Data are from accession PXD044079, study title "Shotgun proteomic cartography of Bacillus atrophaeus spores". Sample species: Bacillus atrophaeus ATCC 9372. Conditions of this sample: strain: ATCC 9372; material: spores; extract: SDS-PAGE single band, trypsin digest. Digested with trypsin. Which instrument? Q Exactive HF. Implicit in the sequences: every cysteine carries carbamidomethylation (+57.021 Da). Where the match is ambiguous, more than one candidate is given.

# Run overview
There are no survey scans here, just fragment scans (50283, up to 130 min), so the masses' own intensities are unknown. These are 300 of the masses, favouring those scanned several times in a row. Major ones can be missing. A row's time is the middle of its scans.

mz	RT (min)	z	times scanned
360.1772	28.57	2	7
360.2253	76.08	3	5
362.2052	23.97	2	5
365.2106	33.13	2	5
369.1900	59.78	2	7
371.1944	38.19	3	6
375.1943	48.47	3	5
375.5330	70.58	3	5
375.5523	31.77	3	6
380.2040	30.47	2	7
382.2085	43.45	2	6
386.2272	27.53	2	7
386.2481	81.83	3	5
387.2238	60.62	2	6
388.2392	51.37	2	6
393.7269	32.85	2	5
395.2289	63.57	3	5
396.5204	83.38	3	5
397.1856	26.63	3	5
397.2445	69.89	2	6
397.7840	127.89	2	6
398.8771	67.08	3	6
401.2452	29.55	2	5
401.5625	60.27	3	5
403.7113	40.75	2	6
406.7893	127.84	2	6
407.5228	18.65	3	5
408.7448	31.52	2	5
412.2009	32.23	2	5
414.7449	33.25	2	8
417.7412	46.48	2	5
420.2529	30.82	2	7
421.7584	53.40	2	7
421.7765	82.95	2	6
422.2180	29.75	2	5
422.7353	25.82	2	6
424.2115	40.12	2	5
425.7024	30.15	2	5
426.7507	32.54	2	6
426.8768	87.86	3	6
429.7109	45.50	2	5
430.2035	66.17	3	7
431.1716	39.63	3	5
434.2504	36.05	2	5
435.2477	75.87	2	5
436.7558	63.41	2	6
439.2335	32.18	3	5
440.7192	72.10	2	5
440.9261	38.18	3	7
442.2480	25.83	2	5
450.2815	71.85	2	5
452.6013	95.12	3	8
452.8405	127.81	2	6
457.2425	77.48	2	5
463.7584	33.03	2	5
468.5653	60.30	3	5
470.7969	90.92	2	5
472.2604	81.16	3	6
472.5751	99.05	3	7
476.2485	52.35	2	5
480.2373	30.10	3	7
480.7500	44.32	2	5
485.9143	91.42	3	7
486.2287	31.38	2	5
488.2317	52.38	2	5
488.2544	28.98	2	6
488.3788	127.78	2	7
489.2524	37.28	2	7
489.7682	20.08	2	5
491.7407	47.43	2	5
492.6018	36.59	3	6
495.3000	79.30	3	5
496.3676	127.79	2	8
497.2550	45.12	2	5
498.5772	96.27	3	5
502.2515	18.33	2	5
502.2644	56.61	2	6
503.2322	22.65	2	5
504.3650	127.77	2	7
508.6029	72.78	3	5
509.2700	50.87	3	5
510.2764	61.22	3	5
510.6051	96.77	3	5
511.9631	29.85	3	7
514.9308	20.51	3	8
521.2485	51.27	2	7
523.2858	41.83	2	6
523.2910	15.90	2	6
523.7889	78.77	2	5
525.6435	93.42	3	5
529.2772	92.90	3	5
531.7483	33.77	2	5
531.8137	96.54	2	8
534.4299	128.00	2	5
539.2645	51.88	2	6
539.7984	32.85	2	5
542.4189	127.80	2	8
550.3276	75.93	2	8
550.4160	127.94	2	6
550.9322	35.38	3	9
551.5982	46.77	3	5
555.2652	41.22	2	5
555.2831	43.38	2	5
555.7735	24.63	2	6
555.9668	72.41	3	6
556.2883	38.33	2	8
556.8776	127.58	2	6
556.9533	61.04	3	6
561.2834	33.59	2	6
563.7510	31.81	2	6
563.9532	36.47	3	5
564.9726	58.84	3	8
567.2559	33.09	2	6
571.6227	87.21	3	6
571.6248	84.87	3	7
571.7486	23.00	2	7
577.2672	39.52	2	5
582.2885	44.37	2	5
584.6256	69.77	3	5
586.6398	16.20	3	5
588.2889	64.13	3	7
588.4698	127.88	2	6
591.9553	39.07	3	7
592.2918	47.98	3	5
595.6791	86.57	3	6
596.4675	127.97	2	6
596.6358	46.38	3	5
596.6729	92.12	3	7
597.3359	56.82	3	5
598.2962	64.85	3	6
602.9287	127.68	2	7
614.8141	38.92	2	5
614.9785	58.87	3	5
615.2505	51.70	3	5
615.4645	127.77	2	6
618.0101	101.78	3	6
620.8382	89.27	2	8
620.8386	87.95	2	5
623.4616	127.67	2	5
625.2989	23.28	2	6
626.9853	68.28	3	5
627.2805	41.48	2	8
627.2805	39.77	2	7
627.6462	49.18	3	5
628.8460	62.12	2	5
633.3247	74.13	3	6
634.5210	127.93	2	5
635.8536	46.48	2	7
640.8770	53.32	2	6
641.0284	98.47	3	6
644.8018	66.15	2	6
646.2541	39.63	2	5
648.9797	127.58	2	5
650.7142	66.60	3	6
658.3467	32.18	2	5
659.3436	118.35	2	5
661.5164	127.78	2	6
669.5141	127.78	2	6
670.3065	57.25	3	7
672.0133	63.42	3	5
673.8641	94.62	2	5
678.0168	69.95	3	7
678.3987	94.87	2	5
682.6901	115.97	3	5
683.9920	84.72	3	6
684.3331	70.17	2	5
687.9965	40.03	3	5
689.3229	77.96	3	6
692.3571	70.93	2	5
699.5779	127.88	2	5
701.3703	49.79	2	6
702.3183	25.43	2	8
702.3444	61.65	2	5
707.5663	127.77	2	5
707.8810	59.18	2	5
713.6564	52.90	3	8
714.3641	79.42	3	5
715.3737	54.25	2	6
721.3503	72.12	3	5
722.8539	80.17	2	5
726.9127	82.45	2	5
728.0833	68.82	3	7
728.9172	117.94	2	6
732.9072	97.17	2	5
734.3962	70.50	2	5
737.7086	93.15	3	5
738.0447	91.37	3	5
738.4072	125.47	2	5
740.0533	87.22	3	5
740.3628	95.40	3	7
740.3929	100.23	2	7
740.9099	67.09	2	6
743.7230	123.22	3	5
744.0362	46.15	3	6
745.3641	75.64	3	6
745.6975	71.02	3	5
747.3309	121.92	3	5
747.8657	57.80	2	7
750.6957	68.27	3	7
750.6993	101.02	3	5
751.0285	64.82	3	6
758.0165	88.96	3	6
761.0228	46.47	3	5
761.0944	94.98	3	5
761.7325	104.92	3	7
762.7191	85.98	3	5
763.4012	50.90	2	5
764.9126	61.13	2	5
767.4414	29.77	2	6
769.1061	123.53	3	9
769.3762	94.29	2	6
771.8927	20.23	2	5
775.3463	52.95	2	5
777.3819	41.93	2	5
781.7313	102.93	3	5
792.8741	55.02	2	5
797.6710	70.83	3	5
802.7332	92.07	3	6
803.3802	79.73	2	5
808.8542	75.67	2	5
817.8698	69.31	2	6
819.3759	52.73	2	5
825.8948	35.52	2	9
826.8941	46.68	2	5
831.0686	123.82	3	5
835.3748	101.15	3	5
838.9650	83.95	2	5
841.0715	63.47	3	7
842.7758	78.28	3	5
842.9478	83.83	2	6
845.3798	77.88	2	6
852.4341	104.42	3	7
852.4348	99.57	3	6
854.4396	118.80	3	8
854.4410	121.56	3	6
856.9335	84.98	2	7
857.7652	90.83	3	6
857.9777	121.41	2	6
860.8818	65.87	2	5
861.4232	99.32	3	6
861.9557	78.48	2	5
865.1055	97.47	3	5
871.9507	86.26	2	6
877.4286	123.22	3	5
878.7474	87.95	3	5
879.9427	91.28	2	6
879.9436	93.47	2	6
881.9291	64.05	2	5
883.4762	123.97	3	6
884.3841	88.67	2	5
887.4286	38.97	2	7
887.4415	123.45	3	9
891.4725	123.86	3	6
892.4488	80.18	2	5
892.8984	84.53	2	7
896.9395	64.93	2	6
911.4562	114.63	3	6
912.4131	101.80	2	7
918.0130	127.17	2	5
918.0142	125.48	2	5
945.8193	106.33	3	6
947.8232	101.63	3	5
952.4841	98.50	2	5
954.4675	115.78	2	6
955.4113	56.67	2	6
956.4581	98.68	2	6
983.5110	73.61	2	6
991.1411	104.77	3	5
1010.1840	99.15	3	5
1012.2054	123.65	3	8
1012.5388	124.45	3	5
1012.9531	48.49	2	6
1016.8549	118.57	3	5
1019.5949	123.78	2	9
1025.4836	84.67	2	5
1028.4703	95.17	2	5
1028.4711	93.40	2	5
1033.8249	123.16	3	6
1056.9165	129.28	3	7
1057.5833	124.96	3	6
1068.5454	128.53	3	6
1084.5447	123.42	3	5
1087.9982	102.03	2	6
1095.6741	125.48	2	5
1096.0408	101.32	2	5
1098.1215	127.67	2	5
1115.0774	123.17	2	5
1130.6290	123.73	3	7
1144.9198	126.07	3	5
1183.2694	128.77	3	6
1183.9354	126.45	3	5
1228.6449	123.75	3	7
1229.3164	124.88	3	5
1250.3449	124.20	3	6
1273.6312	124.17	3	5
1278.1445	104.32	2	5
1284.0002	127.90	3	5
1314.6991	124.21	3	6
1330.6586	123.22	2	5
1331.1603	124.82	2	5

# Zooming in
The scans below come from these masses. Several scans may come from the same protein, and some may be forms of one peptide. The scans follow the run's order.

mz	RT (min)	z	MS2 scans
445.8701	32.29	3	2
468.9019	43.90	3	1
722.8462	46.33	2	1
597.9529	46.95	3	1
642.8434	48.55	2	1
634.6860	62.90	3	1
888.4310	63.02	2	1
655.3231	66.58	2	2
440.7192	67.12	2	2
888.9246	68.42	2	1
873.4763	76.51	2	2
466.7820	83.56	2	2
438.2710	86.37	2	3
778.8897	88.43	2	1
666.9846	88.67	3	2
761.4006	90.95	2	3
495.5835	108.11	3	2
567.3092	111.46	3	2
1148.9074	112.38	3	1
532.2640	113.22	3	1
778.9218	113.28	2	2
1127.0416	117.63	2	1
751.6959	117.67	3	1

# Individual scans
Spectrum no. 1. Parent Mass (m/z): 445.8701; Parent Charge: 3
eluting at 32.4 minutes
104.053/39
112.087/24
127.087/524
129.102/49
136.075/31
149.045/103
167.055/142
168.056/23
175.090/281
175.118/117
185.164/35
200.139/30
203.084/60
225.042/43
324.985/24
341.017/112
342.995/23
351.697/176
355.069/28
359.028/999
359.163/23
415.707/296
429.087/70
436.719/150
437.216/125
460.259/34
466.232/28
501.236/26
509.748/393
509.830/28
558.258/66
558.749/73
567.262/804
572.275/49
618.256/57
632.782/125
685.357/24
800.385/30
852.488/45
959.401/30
Peak identities: y1 175.118 | y3 460.259 | y5(2+) 351.697 | y7(2+) 466.232 | y8(2+) 509.748 | y9(2+) 567.262 | y10(2+) 632.782 | b2 203.084 | y4-NH3 572.275 | y5-NH3 685.357 | y6-NH3 800.385 | y8-NH3(2+) 501.236 | y9-H2O(2+) 558.258 | y9-NH3(2+) 558.749 | a2 175.090 | immonium M 104.053 | immonium R-NH3 112.087
Candidate: AMDSNDLERER [0.99]

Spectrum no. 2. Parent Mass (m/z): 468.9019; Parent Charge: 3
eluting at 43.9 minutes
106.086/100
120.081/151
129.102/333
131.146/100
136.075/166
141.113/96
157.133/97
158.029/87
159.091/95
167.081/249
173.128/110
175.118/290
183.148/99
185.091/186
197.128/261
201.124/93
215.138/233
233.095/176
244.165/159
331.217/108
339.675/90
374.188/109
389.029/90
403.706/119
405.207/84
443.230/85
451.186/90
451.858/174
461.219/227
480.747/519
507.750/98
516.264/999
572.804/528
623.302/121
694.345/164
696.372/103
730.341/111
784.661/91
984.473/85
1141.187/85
Peak identities: y1 175.118 | y2 331.217 | y6(2+) 374.188 | y8(2+) 480.747 | y9(2+) 516.264 | y10(2+) 572.804 | y3-NH3 443.230 | y6-NH3 730.341 | y9-NH3(2+) 507.750 | a2 233.095
Candidate: EMLANVSAEERR [0.99]

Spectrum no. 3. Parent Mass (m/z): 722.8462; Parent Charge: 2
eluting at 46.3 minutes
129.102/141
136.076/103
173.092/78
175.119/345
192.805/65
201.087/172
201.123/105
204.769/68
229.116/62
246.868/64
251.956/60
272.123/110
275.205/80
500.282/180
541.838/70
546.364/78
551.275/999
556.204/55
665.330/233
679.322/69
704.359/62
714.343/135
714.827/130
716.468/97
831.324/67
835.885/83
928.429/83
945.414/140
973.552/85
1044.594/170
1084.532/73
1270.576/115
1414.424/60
Peak identities: y1 175.119 | y4 500.282 | y9(2+) 551.275 | y11(2+) 665.330 | b2 229.116 | b8 945.414 | b11 1270.576 | y7-NH3 928.429 | y9-NH3 1084.532 | a2 201.123 | int. DGV 272.123
Candidate: DIDGVRCEPVER [0.90]

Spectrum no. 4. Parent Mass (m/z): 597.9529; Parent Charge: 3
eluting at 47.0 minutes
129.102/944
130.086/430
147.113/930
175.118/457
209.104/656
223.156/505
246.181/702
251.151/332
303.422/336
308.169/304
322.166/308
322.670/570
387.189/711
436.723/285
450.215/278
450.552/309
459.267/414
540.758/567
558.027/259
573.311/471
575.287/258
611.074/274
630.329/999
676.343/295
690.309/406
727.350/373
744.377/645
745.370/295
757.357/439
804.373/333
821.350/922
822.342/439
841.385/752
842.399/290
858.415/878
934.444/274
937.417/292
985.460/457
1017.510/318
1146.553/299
Peak identities: y1 175.118 | y4 459.267 | y5 573.311 | y6 630.329 | y7 744.377 | y8 858.415 | b5 575.287 | b6 690.309 | b7 821.350 | b8 934.444 | y7-NH3 727.350 | y8-NH3 841.385 | b7-CH4SO 757.357
Candidate: KGEM[+15.9949]IDMINNGNGQVR [0.99]

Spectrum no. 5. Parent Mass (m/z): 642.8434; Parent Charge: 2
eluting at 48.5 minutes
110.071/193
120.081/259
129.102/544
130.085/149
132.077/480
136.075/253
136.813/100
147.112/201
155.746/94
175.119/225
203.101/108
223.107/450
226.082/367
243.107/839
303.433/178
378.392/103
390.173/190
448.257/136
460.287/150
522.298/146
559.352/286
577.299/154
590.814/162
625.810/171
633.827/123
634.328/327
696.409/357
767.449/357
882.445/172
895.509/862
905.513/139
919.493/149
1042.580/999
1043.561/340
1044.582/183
Peak identities: y1 175.119 | y4 460.287 | y5 559.352 | y6 696.409 | y7 767.449 | y9 895.509 | y9(2+) 448.257 | y10 1042.580 | b2 243.107 | b3 390.173 | y11-NH3(2+) 577.299 | b2-NH3 226.082 | prec-H2O(2+) 633.827 | prec-NH3(2+) 634.328 | immonium H 110.071 | immonium F 120.081
Candidate: NQFGAAHVTLAR [0.99]

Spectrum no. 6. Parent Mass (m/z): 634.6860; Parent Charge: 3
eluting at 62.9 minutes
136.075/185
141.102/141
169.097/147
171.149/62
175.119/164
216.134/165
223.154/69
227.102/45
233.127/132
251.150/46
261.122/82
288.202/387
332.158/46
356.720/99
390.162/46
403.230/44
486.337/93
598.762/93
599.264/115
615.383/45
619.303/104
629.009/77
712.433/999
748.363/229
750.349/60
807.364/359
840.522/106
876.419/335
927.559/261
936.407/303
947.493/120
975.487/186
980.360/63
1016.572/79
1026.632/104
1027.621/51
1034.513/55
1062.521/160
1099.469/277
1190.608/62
Peak identities: y1 175.119 | y4 486.337 | y5 615.383 | y6 712.433 | y6(2+) 356.720 | y7 840.522 | y8 927.559 | y9 1026.632 | b6 748.363 | b7 876.419 | b8 975.487 | b9 1062.521 | b10 1190.608 | a8 947.493 | prec-NH3(3+) 629.009 | int. SK 216.134 | int. PE 227.102 | immonium Y 136.075
Candidate: REGYELQVSKPEVIVR [0.99]

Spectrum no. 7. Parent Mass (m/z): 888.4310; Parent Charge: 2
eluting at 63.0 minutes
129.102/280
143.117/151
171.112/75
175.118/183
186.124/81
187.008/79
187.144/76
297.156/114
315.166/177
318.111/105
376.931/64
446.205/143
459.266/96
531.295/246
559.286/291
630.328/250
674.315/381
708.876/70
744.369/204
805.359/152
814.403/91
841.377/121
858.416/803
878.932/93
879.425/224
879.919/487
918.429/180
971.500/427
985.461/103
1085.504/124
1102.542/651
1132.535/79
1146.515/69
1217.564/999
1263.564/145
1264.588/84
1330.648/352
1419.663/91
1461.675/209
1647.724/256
Compared with scan 4, this peptide measures about 15.99 Da lighter. The peaks in common include scan 4's y1, y4, y6, y7 and y8. Shifted by that mass: that scan's b5 to 559.286, b6 to 674.315, b7 to 805.359.
Peak identities: y1 175.118 | y4 459.266 | y6 630.328 | y7 744.369 | y8 858.416 | y9 971.500 | y10 1102.542 | y11 1217.564 | y12 1330.648 | y13 1461.675 | b2 186.124 | b3 315.166 | b4 446.205 | b5 559.286 | b6 674.315 | b7 805.359 | b8 918.429 | b10 1146.515 | y8-NH3 841.377 | y10-NH3 1085.504 | b3-H2O 297.156 | a5 531.295 | prec-H2O(2+) 879.425 | prec-NH3(2+) 879.919 | int. GEM 318.111
Candidate: KGEMIDMINNGNGQVR [0.99]

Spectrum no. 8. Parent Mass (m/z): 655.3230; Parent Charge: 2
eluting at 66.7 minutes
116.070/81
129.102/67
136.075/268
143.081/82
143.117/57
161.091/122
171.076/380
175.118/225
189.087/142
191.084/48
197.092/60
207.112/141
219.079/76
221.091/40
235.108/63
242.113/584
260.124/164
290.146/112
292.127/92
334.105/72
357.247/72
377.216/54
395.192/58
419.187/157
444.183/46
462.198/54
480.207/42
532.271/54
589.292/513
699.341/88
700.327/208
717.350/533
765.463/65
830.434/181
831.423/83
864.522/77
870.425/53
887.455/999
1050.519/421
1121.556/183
Peak identities: y1 175.118 | y2 290.146 | y3 419.187 | y4 532.271 | y5 589.292 | y6 717.350 | y7 830.434 | y8 887.455 | y9 1050.519 | y10 1121.556 | b2 189.087 | b3 260.124 | b5 480.207 | y6-H2O 699.341 | y6-NH3 700.327 | y8-NH3 870.425 | b2-H2O 171.076 | b3-H2O 242.113 | b5-H2O 462.198 | a2 161.091 | int. AY-CO 207.112 | int. YG 221.091 | int. AY 235.108 | int. AYG 292.127 | immonium Y 136.075
Candidate: STAYGIQGIEDR [0.99]

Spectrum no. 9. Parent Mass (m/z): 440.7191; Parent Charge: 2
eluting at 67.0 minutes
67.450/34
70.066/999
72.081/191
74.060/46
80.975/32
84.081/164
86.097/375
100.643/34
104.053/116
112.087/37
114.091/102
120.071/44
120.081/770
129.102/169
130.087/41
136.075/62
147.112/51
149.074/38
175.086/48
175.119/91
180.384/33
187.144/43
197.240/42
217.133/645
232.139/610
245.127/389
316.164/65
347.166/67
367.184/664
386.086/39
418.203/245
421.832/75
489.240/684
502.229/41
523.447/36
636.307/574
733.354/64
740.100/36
Peak identities: no ion series assigned
Candidate: no confident match

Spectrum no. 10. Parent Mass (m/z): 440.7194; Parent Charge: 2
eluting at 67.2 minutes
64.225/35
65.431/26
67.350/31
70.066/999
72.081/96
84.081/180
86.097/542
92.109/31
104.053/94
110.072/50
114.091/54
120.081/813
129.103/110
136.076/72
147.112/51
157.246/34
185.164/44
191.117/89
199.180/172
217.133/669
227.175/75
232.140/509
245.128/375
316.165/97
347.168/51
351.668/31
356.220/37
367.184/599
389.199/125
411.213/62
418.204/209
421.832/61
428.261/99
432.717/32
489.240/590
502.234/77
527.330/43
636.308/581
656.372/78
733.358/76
Peak identities: no ion series assigned
Candidate: unknown

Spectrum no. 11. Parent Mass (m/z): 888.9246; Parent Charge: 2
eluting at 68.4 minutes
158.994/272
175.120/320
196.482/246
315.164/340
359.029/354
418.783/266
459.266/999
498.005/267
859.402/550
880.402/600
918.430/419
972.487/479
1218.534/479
Against scan 7, this peptide measures about 0.99 Da heavier. Shared peaks include that scan's b3, b8, y1 and y4. Moved by the same mass: scan 7's y8 to 859.402, y9 to 972.487, y11 to 1218.534.
Peak identities: y1 175.120 | y4 459.266 | y8 859.402 | y9 972.487 | y11 1218.534 | b3 315.164 | b8 918.430 | prec-NH3(2+) 880.402
Candidate: KGEMIDMINNGN[+0.9840]GQVR [0.85]

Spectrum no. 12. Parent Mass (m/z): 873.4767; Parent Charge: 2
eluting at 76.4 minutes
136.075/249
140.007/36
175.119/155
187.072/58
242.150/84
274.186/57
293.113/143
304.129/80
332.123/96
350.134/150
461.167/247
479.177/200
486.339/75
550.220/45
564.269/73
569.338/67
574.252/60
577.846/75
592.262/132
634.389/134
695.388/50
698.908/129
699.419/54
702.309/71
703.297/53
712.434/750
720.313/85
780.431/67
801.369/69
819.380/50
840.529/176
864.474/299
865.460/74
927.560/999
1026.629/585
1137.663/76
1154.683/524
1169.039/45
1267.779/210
Compared with scan 6, this peptide measures about 156.10 Da lighter. Shared peaks include that scan's y1, y4, y6, y7, y8 and y9. Shifted by that mass: that scan's b6 to 592.262 (b5 here), b7 to 720.313 (b6 here), b8 to 819.380 (b7 here).
Peak identities: y1 175.119 | y2 274.186 | y4 486.339 | y6 712.434 | y7 840.529 | y8 927.560 | y9 1026.629 | y10 1154.683 | y10(2+) 577.846 | y11 1267.779 | y11(2+) 634.389 | y12(2+) 698.908 | y13(2+) 780.431 | b2 187.072 | b3 350.134 | b4 479.177 | b5 592.262 | b6 720.313 | b7 819.380 | y10-NH3 1137.663 | y10-NH3(2+) 569.338 | b3-H2O 332.123 | b4-H2O 461.167 | b5-H2O 574.252 | b6-H2O 702.309 | b6-NH3 703.297 | b7-H2O 801.369 | a5 564.269 | prec-H2O(2+) 864.474 | int. LQ 242.150 | int. YE 293.113 | immonium Y 136.075
Candidate: EGYELQVSKPEVIVR [0.99]

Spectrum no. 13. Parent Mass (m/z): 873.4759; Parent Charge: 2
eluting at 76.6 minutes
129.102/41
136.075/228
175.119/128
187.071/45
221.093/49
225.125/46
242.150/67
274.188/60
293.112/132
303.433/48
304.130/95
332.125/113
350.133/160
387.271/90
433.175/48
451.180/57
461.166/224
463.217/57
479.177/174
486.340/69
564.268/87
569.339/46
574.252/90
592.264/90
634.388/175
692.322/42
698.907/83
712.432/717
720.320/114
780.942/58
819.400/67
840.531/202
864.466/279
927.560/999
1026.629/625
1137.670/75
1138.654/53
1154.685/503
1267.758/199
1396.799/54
The same precursor as scan 12 and at about the same time. The peaks in common include scan 12's y6, y7, y8, y9, y10, y11, y11(2+) and y12(2+).
Peak identities: y1 175.119 | y2 274.188 | y3 387.271 | y4 486.340 | y6 712.432 | y7 840.531 | y8 927.560 | y9 1026.629 | y10 1154.685 | y11 1267.758 | y11(2+) 634.388 | y12 1396.799 | y12(2+) 698.907 | b2 187.071 | b3 350.133 | b4 479.177 | b5 592.264 | b6 720.320 | b7 819.400 | y10-NH3 1137.670 | y10-NH3(2+) 569.339 | b3-H2O 332.125 | b4-H2O 461.166 | b5-H2O 574.252 | a4 451.180 | a5 564.268 | a6 692.322 | prec-H2O(2+) 864.466 | int. GY 221.093 | int. LQ 242.150 | int. YE 293.112 | int. GYEL 463.217 | immonium Y 136.075
Candidate: EGYELQVSKPEVIVR [0.99]

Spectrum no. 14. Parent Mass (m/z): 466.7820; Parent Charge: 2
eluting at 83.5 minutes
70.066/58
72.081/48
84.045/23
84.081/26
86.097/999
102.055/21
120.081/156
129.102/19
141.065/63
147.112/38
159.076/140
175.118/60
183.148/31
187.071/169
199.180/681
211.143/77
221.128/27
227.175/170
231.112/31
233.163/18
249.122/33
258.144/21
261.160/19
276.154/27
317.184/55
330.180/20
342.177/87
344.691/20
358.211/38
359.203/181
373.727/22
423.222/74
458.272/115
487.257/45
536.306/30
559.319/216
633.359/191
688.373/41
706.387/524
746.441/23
Peak identities: y1 175.118 | y3 359.203 | y4 458.272 | y5 559.319 | y6 706.387 | b2 227.175 | y3-NH3 342.177 | y4-NH3(2+) 221.128 | y6-H2O 688.373 | y6-H2O(2+) 344.691 | a2 199.180 | int. FT-H2O 231.112 | int. IF-CO 233.163 | int. FT 249.122 | int. IF 261.160 | immonium P 70.066 | immonium V 72.081 | immonium L/I 86.097 | immonium F 120.081
Candidate: LIFTVPSR [0.99]
Likely co-fragmented peptide: GELPLFEK (2+), giving y1 147.112 | b2 187.071 | y2 276.154 | y3 423.222 | y4 536.306 | y5 633.359 | y6 746.441

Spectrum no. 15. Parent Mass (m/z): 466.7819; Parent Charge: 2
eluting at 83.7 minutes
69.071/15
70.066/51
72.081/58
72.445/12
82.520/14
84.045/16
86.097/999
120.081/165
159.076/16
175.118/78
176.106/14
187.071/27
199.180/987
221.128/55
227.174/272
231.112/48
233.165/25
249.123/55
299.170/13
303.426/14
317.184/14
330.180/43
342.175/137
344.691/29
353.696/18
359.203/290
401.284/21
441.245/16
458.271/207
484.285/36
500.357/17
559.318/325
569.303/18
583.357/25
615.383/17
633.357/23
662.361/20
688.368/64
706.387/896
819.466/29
Same precursor as scan 14 and at about the same time. Shared peaks include scan 14's b2, y1, y3, y4, y5 and y6.
Peak identities: y1 175.118 | y3 359.203 | y4 458.271 | y5 559.318 | y6 706.387 | y6(2+) 353.696 | y7 819.466 | b2 227.174 | y3-NH3 342.175 | y4-NH3 441.245 | y4-NH3(2+) 221.128 | y6-H2O(2+) 344.691 | a2 199.180 | int. FT-H2O 231.112 | int. FT 249.123 | immonium P 70.066 | immonium V 72.081 | immonium L/I 86.097 | immonium F 120.081
Candidate: LIFTVPSR [0.99]

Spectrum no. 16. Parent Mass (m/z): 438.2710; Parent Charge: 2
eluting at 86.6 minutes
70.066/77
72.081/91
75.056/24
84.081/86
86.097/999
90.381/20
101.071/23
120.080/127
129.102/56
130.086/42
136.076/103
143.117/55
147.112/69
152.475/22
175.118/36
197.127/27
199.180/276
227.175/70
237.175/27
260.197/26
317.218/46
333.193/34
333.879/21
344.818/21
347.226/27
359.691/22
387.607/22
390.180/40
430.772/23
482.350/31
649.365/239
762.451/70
Peak identities: y1 147.112 | y2 260.197 | y3 317.218 | y6 649.365 | y7 762.451 | b2 227.175 | y1-H2O 129.102 | y1-NH3 130.086 | a2 199.180 | int. GFQG 390.180 | immonium K-NH3 84.081 | immonium L/I 86.097 | immonium Q 101.071 | immonium F 120.080
Candidate: ILGFQGLK [0.99]

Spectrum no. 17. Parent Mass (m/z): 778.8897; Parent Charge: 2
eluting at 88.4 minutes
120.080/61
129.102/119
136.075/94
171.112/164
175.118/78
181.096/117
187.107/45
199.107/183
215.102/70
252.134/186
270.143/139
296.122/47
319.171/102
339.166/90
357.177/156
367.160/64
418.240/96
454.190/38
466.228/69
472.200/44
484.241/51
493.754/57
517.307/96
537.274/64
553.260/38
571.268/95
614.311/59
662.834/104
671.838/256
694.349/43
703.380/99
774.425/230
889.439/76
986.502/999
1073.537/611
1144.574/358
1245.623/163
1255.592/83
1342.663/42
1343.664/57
Peak identities: y1 175.118 | y3 319.171 | y4 418.240 | y5 517.307 | y6 703.380 | y7 774.425 | y8 889.439 | y9 986.502 | y9(2+) 493.754 | y10 1073.537 | y10(2+) 537.274 | y11 1144.574 | y12 1245.623 | y13 1342.663 | y13(2+) 671.838 | b2 215.102 | b5 484.241 | b6 571.268 | y12-H2O(2+) 614.311 | y13-H2O(2+) 662.834 | b5-H2O 466.228 | b6-H2O 553.260 | a2 187.107 | int. PT-CO 171.112 | int. PT-H2O 181.096 | int. PT 199.107 | int. PTA-H2O 252.134 | int. PTA 270.143 | int. PTAS 357.177 | y13 13C 1343.664
Candidate: VDPTASPDAWVVSGR [0.99]

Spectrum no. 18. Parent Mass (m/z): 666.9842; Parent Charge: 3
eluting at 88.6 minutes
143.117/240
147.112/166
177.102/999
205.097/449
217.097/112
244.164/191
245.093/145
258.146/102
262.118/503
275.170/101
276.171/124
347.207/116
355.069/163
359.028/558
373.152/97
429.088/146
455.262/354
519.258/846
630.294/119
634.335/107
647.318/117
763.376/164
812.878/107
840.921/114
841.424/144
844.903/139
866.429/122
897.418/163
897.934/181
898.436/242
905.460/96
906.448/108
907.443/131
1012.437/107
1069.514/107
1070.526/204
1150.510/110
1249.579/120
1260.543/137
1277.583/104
Peak identities: y1 147.112 | y2 275.170 | y4 519.258 | y5 647.318 | y7 897.418 | y8 1012.437 | y10 1260.543 | y13(2+) 812.878 | y15(2+) 897.934 | b2 205.097 | b3 262.118 | y2-NH3 258.146 | y4-CH4SO 455.262 | y5-NH3 630.294 | a2 177.102 | int. PM[+15.9949] 245.093 | int. QPM[+15.9949] 373.152 | y15(2+) 13C 898.436
Candidate: GFGILNHTFDSYQPM[+15.9949]QK [0.99]

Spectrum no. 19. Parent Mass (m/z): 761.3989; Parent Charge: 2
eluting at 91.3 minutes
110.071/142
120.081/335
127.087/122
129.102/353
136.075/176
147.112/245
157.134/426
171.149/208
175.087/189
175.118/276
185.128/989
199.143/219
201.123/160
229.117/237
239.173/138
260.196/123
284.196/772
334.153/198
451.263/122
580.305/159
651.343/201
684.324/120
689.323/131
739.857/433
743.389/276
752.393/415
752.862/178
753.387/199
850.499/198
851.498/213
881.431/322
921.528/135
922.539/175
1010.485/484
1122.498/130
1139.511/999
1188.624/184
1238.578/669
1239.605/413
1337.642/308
Peak identities: y1 175.118 | y3 451.263 | y4 580.305 | y5 651.343 | y6 752.393 | y7 881.431 | y8 1010.485 | y9 1139.511 | y10 1238.578 | y11 1337.642 | b2 185.128 | b3 284.196 | y9-NH3 1122.498 | a2 157.134 | prec-NH3(2+) 752.862 | int. VV-CO 171.149 | int. VV 199.143 | int. VE-CO 201.123 | int. VE 229.117 | immonium Y 136.075
Candidate: ALVVEEETAELYR [0.90]

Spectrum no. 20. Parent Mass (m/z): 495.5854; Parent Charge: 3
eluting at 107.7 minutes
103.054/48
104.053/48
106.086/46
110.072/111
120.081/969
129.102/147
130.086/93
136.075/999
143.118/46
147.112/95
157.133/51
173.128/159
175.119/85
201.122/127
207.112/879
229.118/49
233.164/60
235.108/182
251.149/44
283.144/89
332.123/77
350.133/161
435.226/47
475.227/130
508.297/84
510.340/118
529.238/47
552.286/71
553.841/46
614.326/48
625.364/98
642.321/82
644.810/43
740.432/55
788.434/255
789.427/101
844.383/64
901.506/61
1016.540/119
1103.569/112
Peak identities: y1 147.112 | y4 510.340 | y5 625.364 | y6 788.434 | y7 901.506 | y8 1016.540 | y9 1103.569 | y9(2+) 552.286 | b2 235.108 | y1-H2O 129.102 | y1-NH3 130.086 | a2 207.112 | int. DI-CO 201.122 | int. DI 229.118 | int. HL 251.149 | int. FSD-H2O 332.123 | int. FSD 350.133 | int. IYDH 529.238 | immonium H 110.072 | immonium F 120.081 | immonium Y 136.075
Candidate: AYFSDIYDHLLK [0.99]

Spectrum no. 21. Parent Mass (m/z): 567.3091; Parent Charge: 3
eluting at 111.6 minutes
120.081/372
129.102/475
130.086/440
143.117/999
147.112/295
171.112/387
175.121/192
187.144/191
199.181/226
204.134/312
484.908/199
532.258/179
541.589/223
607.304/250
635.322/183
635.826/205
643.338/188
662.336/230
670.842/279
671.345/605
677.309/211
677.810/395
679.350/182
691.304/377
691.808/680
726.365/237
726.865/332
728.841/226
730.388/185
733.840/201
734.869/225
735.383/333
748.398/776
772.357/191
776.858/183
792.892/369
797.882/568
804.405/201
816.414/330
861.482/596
Peak identities: y1 175.121 | y6 679.350 | y7 816.414 | y11(2+) 643.338 | y6-NH3 662.336 | immonium F 120.081
Candidate: TTLVDQLLHQAGTFR [0.90]

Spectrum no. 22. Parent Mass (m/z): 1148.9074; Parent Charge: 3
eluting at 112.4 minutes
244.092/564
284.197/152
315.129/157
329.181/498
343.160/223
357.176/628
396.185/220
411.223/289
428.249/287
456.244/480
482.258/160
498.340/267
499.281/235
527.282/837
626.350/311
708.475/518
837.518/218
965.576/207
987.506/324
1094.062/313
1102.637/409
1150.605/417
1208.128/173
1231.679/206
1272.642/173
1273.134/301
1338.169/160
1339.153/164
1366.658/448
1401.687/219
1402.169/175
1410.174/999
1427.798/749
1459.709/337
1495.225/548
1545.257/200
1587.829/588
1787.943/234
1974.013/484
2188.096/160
Peak identities: y4 498.340 | y6 708.475 | y7 837.518 | y8 965.576 | y9 1102.637 | y10 1231.679 | y12 1427.798 | y13 1587.829 | y15 1787.943 | y17 1974.013 | y17(2+) 987.506 | y19(2+) 1094.062 | y20(2+) 1150.605 | y21(2+) 1208.128 | y22(2+) 1272.642 | y23(2+) 1338.169 | y24(2+) 1366.658 | y25(2+) 1410.174 | y26(2+) 1459.709 | y27(2+) 1495.225 | b3 244.092 | b4 357.176 | b5 456.244 | b6 527.282 | b7 626.350 | y25-NH3(2+) 1401.687 | a4 329.181 | a5 428.249 | int. LVA 284.197 | int. DIN 343.160 | y22(2+) 13C 1273.134
Candidate: AGDLVAVSGMEDINVGETVCPVEHQEPLPILR [0.99]

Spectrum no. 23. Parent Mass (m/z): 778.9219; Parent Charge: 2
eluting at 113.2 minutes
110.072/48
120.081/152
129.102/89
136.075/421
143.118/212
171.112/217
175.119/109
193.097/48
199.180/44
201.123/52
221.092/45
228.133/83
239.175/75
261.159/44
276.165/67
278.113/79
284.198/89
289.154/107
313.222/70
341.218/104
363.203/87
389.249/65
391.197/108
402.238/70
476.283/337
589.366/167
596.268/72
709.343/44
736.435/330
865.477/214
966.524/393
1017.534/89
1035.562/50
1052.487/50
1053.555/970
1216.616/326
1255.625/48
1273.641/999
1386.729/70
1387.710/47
Peak identities: y1 175.119 | y2 276.165 | y3 389.249 | y4 476.283 | y5 589.366 | y6 736.435 | y7 865.477 | y8 966.524 | y9 1053.555 | y10 1216.616 | y11 1273.641 | y12 1386.729 | b2 171.112 | b3 284.198 | b4 341.218 | y11-H2O 1255.625 | a2 143.118 | a4 313.222 | int. GY-CO 193.097 | int. LS 201.123 | int. GY 221.092 | int. FL 261.159 | immonium F 120.081 | immonium Y 136.075
Candidate: GLIGYSTEFLSLTR [0.99]

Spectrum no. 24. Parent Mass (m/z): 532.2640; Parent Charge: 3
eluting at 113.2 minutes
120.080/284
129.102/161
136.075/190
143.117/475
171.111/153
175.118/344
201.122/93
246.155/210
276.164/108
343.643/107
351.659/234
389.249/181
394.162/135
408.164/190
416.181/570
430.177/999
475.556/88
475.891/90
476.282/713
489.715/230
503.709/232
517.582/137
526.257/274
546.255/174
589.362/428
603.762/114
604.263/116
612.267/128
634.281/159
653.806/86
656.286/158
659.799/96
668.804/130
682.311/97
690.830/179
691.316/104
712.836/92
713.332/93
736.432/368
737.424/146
Relative to scan 23, this peptide measures about 37.94 Da heavier. Shared peaks include that scan's b2, y1, y2, y3, y4, y5 and y6.
Peak identities: y1 175.118 | y2 276.164 | y3 389.249 | y4 476.282 | y5 589.362 | y6 736.432 | y9(2+) 546.255 | y11(2+) 656.286 | y12(2+) 712.836 | b2 171.111 | a2 143.117 | prec-H2O(3+) 526.257 | int. LS 201.122 | immonium F 120.080 | immonium Y 136.075 | y12(2+) 13C 713.332
Candidate: GLIGYSTEFLSLTR with a calcium ion in place of two protons (+37.947 Da); the site is not settled [0.90]

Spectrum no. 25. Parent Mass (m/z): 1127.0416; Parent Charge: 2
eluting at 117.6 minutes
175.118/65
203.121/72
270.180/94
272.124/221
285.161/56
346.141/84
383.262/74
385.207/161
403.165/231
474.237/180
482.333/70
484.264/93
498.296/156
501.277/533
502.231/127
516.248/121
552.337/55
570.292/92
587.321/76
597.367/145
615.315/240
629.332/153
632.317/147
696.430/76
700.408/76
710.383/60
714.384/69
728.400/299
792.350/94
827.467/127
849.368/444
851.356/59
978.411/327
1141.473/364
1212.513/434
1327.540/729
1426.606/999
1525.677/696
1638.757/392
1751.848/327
Peak identities: y1 175.118 | y4 501.277 | y5 632.317 | y6 792.350 | y7 849.368 | y8 978.411 | y9 1141.473 | y10 1212.513 | y11 1327.540 | y12 1426.606 | y13 1525.677 | y14 1638.757 | y15 1751.848 | b3 346.141 | b4 403.165 | b5 502.231 | b6 615.315 | b7 728.400 | b8 827.467 | b7-H2O 710.383 | a2 203.121 | a5 474.237 | a6 587.321 | a7 700.408 | int. GVL 270.180 | int. VDG 272.124 | int. GVLL 383.262 | int. DGVL 385.207
Candidate: MVDGVLLVVDAYEGCMPQTR [0.99]

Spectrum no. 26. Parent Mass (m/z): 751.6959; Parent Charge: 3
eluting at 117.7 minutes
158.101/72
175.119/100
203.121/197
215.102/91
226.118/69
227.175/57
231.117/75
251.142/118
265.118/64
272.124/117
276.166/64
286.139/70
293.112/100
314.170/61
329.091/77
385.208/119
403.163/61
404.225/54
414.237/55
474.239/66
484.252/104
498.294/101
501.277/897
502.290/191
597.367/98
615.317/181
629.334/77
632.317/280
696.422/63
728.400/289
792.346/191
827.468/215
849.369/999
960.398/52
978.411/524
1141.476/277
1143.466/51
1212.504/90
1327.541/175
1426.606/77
The same neutral mass as scan 25, at another charge and at about the same time. Shared peaks include that scan's y5, y6, y7, y8, y9, y10, y11 and y12.
Peak identities: y1 175.119 | y2 276.166 | y3 404.225 | y4 501.277 | y4(2+) 251.142 | y5 632.317 | y6 792.346 | y7 849.369 | y8 978.411 | y9 1141.476 | y10 1212.504 | y11 1327.541 | y12 1426.606 | b2 231.117 | b4 403.163 | b6 615.317 | b7 728.400 | b8 827.468 | y4-NH3 484.252 | y8-H2O 960.398 | a2 203.121 | int. VD 215.102 | int. PQ 226.118 | int. LL 227.175 | int. YE-CO 265.118 | int. VDG 272.124 | int. VDA 286.139 | int. YE 293.112 | int. VVD 314.170 | int. DGVL 385.208
Candidate: MVDGVLLVVDAYEGCMPQTR [0.99]

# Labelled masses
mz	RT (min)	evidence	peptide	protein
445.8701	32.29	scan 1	AMDSNDLERER	bipA
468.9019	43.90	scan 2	EMLANVSAEERR	MarR family transcriptional regulator (A0ABM5LTK9)
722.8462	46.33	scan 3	DIDGVRCEPVER	bipA
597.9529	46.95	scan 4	KGEM[+15.9949]IDMINNGNGQVR	bipA
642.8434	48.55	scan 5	NQFGAAHVTLAR	UPF0340 protein BATR1942_16415 (A0ABM5M263)
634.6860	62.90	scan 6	REGYELQVSKPEVIVR	bipA
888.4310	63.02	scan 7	KGEMIDMINNGNGQVR	bipA
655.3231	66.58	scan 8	STAYGIQGIEDR	bipA
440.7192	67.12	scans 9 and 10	not assigned	-
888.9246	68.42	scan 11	KGEMIDMINNGN[+0.9840]GQVR	bipA
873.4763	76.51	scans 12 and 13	EGYELQVSKPEVIVR	bipA
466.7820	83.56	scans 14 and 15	LIFTVPSR	bipA
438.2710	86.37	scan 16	ILGFQGLK	bipA
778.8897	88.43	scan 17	VDPTASPDAWVVSGR	bipA
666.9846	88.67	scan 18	GFGILNHTFDSYQPM[+15.9949]QK	bipA
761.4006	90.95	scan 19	ALVVEEETAELYR	UPF0340 protein BATR1942_16415 (A0ABM5M263)
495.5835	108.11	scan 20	AYFSDIYDHLLK	corA
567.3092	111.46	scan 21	TTLVDQLLHQAGTFR	bipA
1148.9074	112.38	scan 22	AGDLVAVSGMEDINVGETVCPVEHQEPLPILR	bipA
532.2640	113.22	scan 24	GLIGYSTEFLSLTR with a calcium ion in place of two protons (+37.947 Da); the site is not settled	bipA
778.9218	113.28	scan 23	GLIGYSTEFLSLTR	bipA
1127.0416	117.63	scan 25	MVDGVLLVVDAYEGCMPQTR	bipA
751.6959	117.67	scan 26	MVDGVLLVVDAYEGCMPQTR	bipA

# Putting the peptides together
- Scans 1, 3, 4, 6, 7, 8, 11, 12, 13, 14, 15, 16, 17, 18, 21, 22, 23, 24, 25 and 26: 14 peptides of Large ribosomal subunit assembly factor BipA (bipA, A0ABM5LW21). These scans cover residues 21-35, 44-54, 93-112, 256-263, 272-303, 349-363, 377-404, 425-479 and 498-509 of its 612 residues.
- Scans 5 and 19: 2 peptides of UPF0340 protein BATR1942_16415 (BATR1942_16415, A0ABM5M263). These scans cover residues 79-91 and 153-164 of its 180 residues.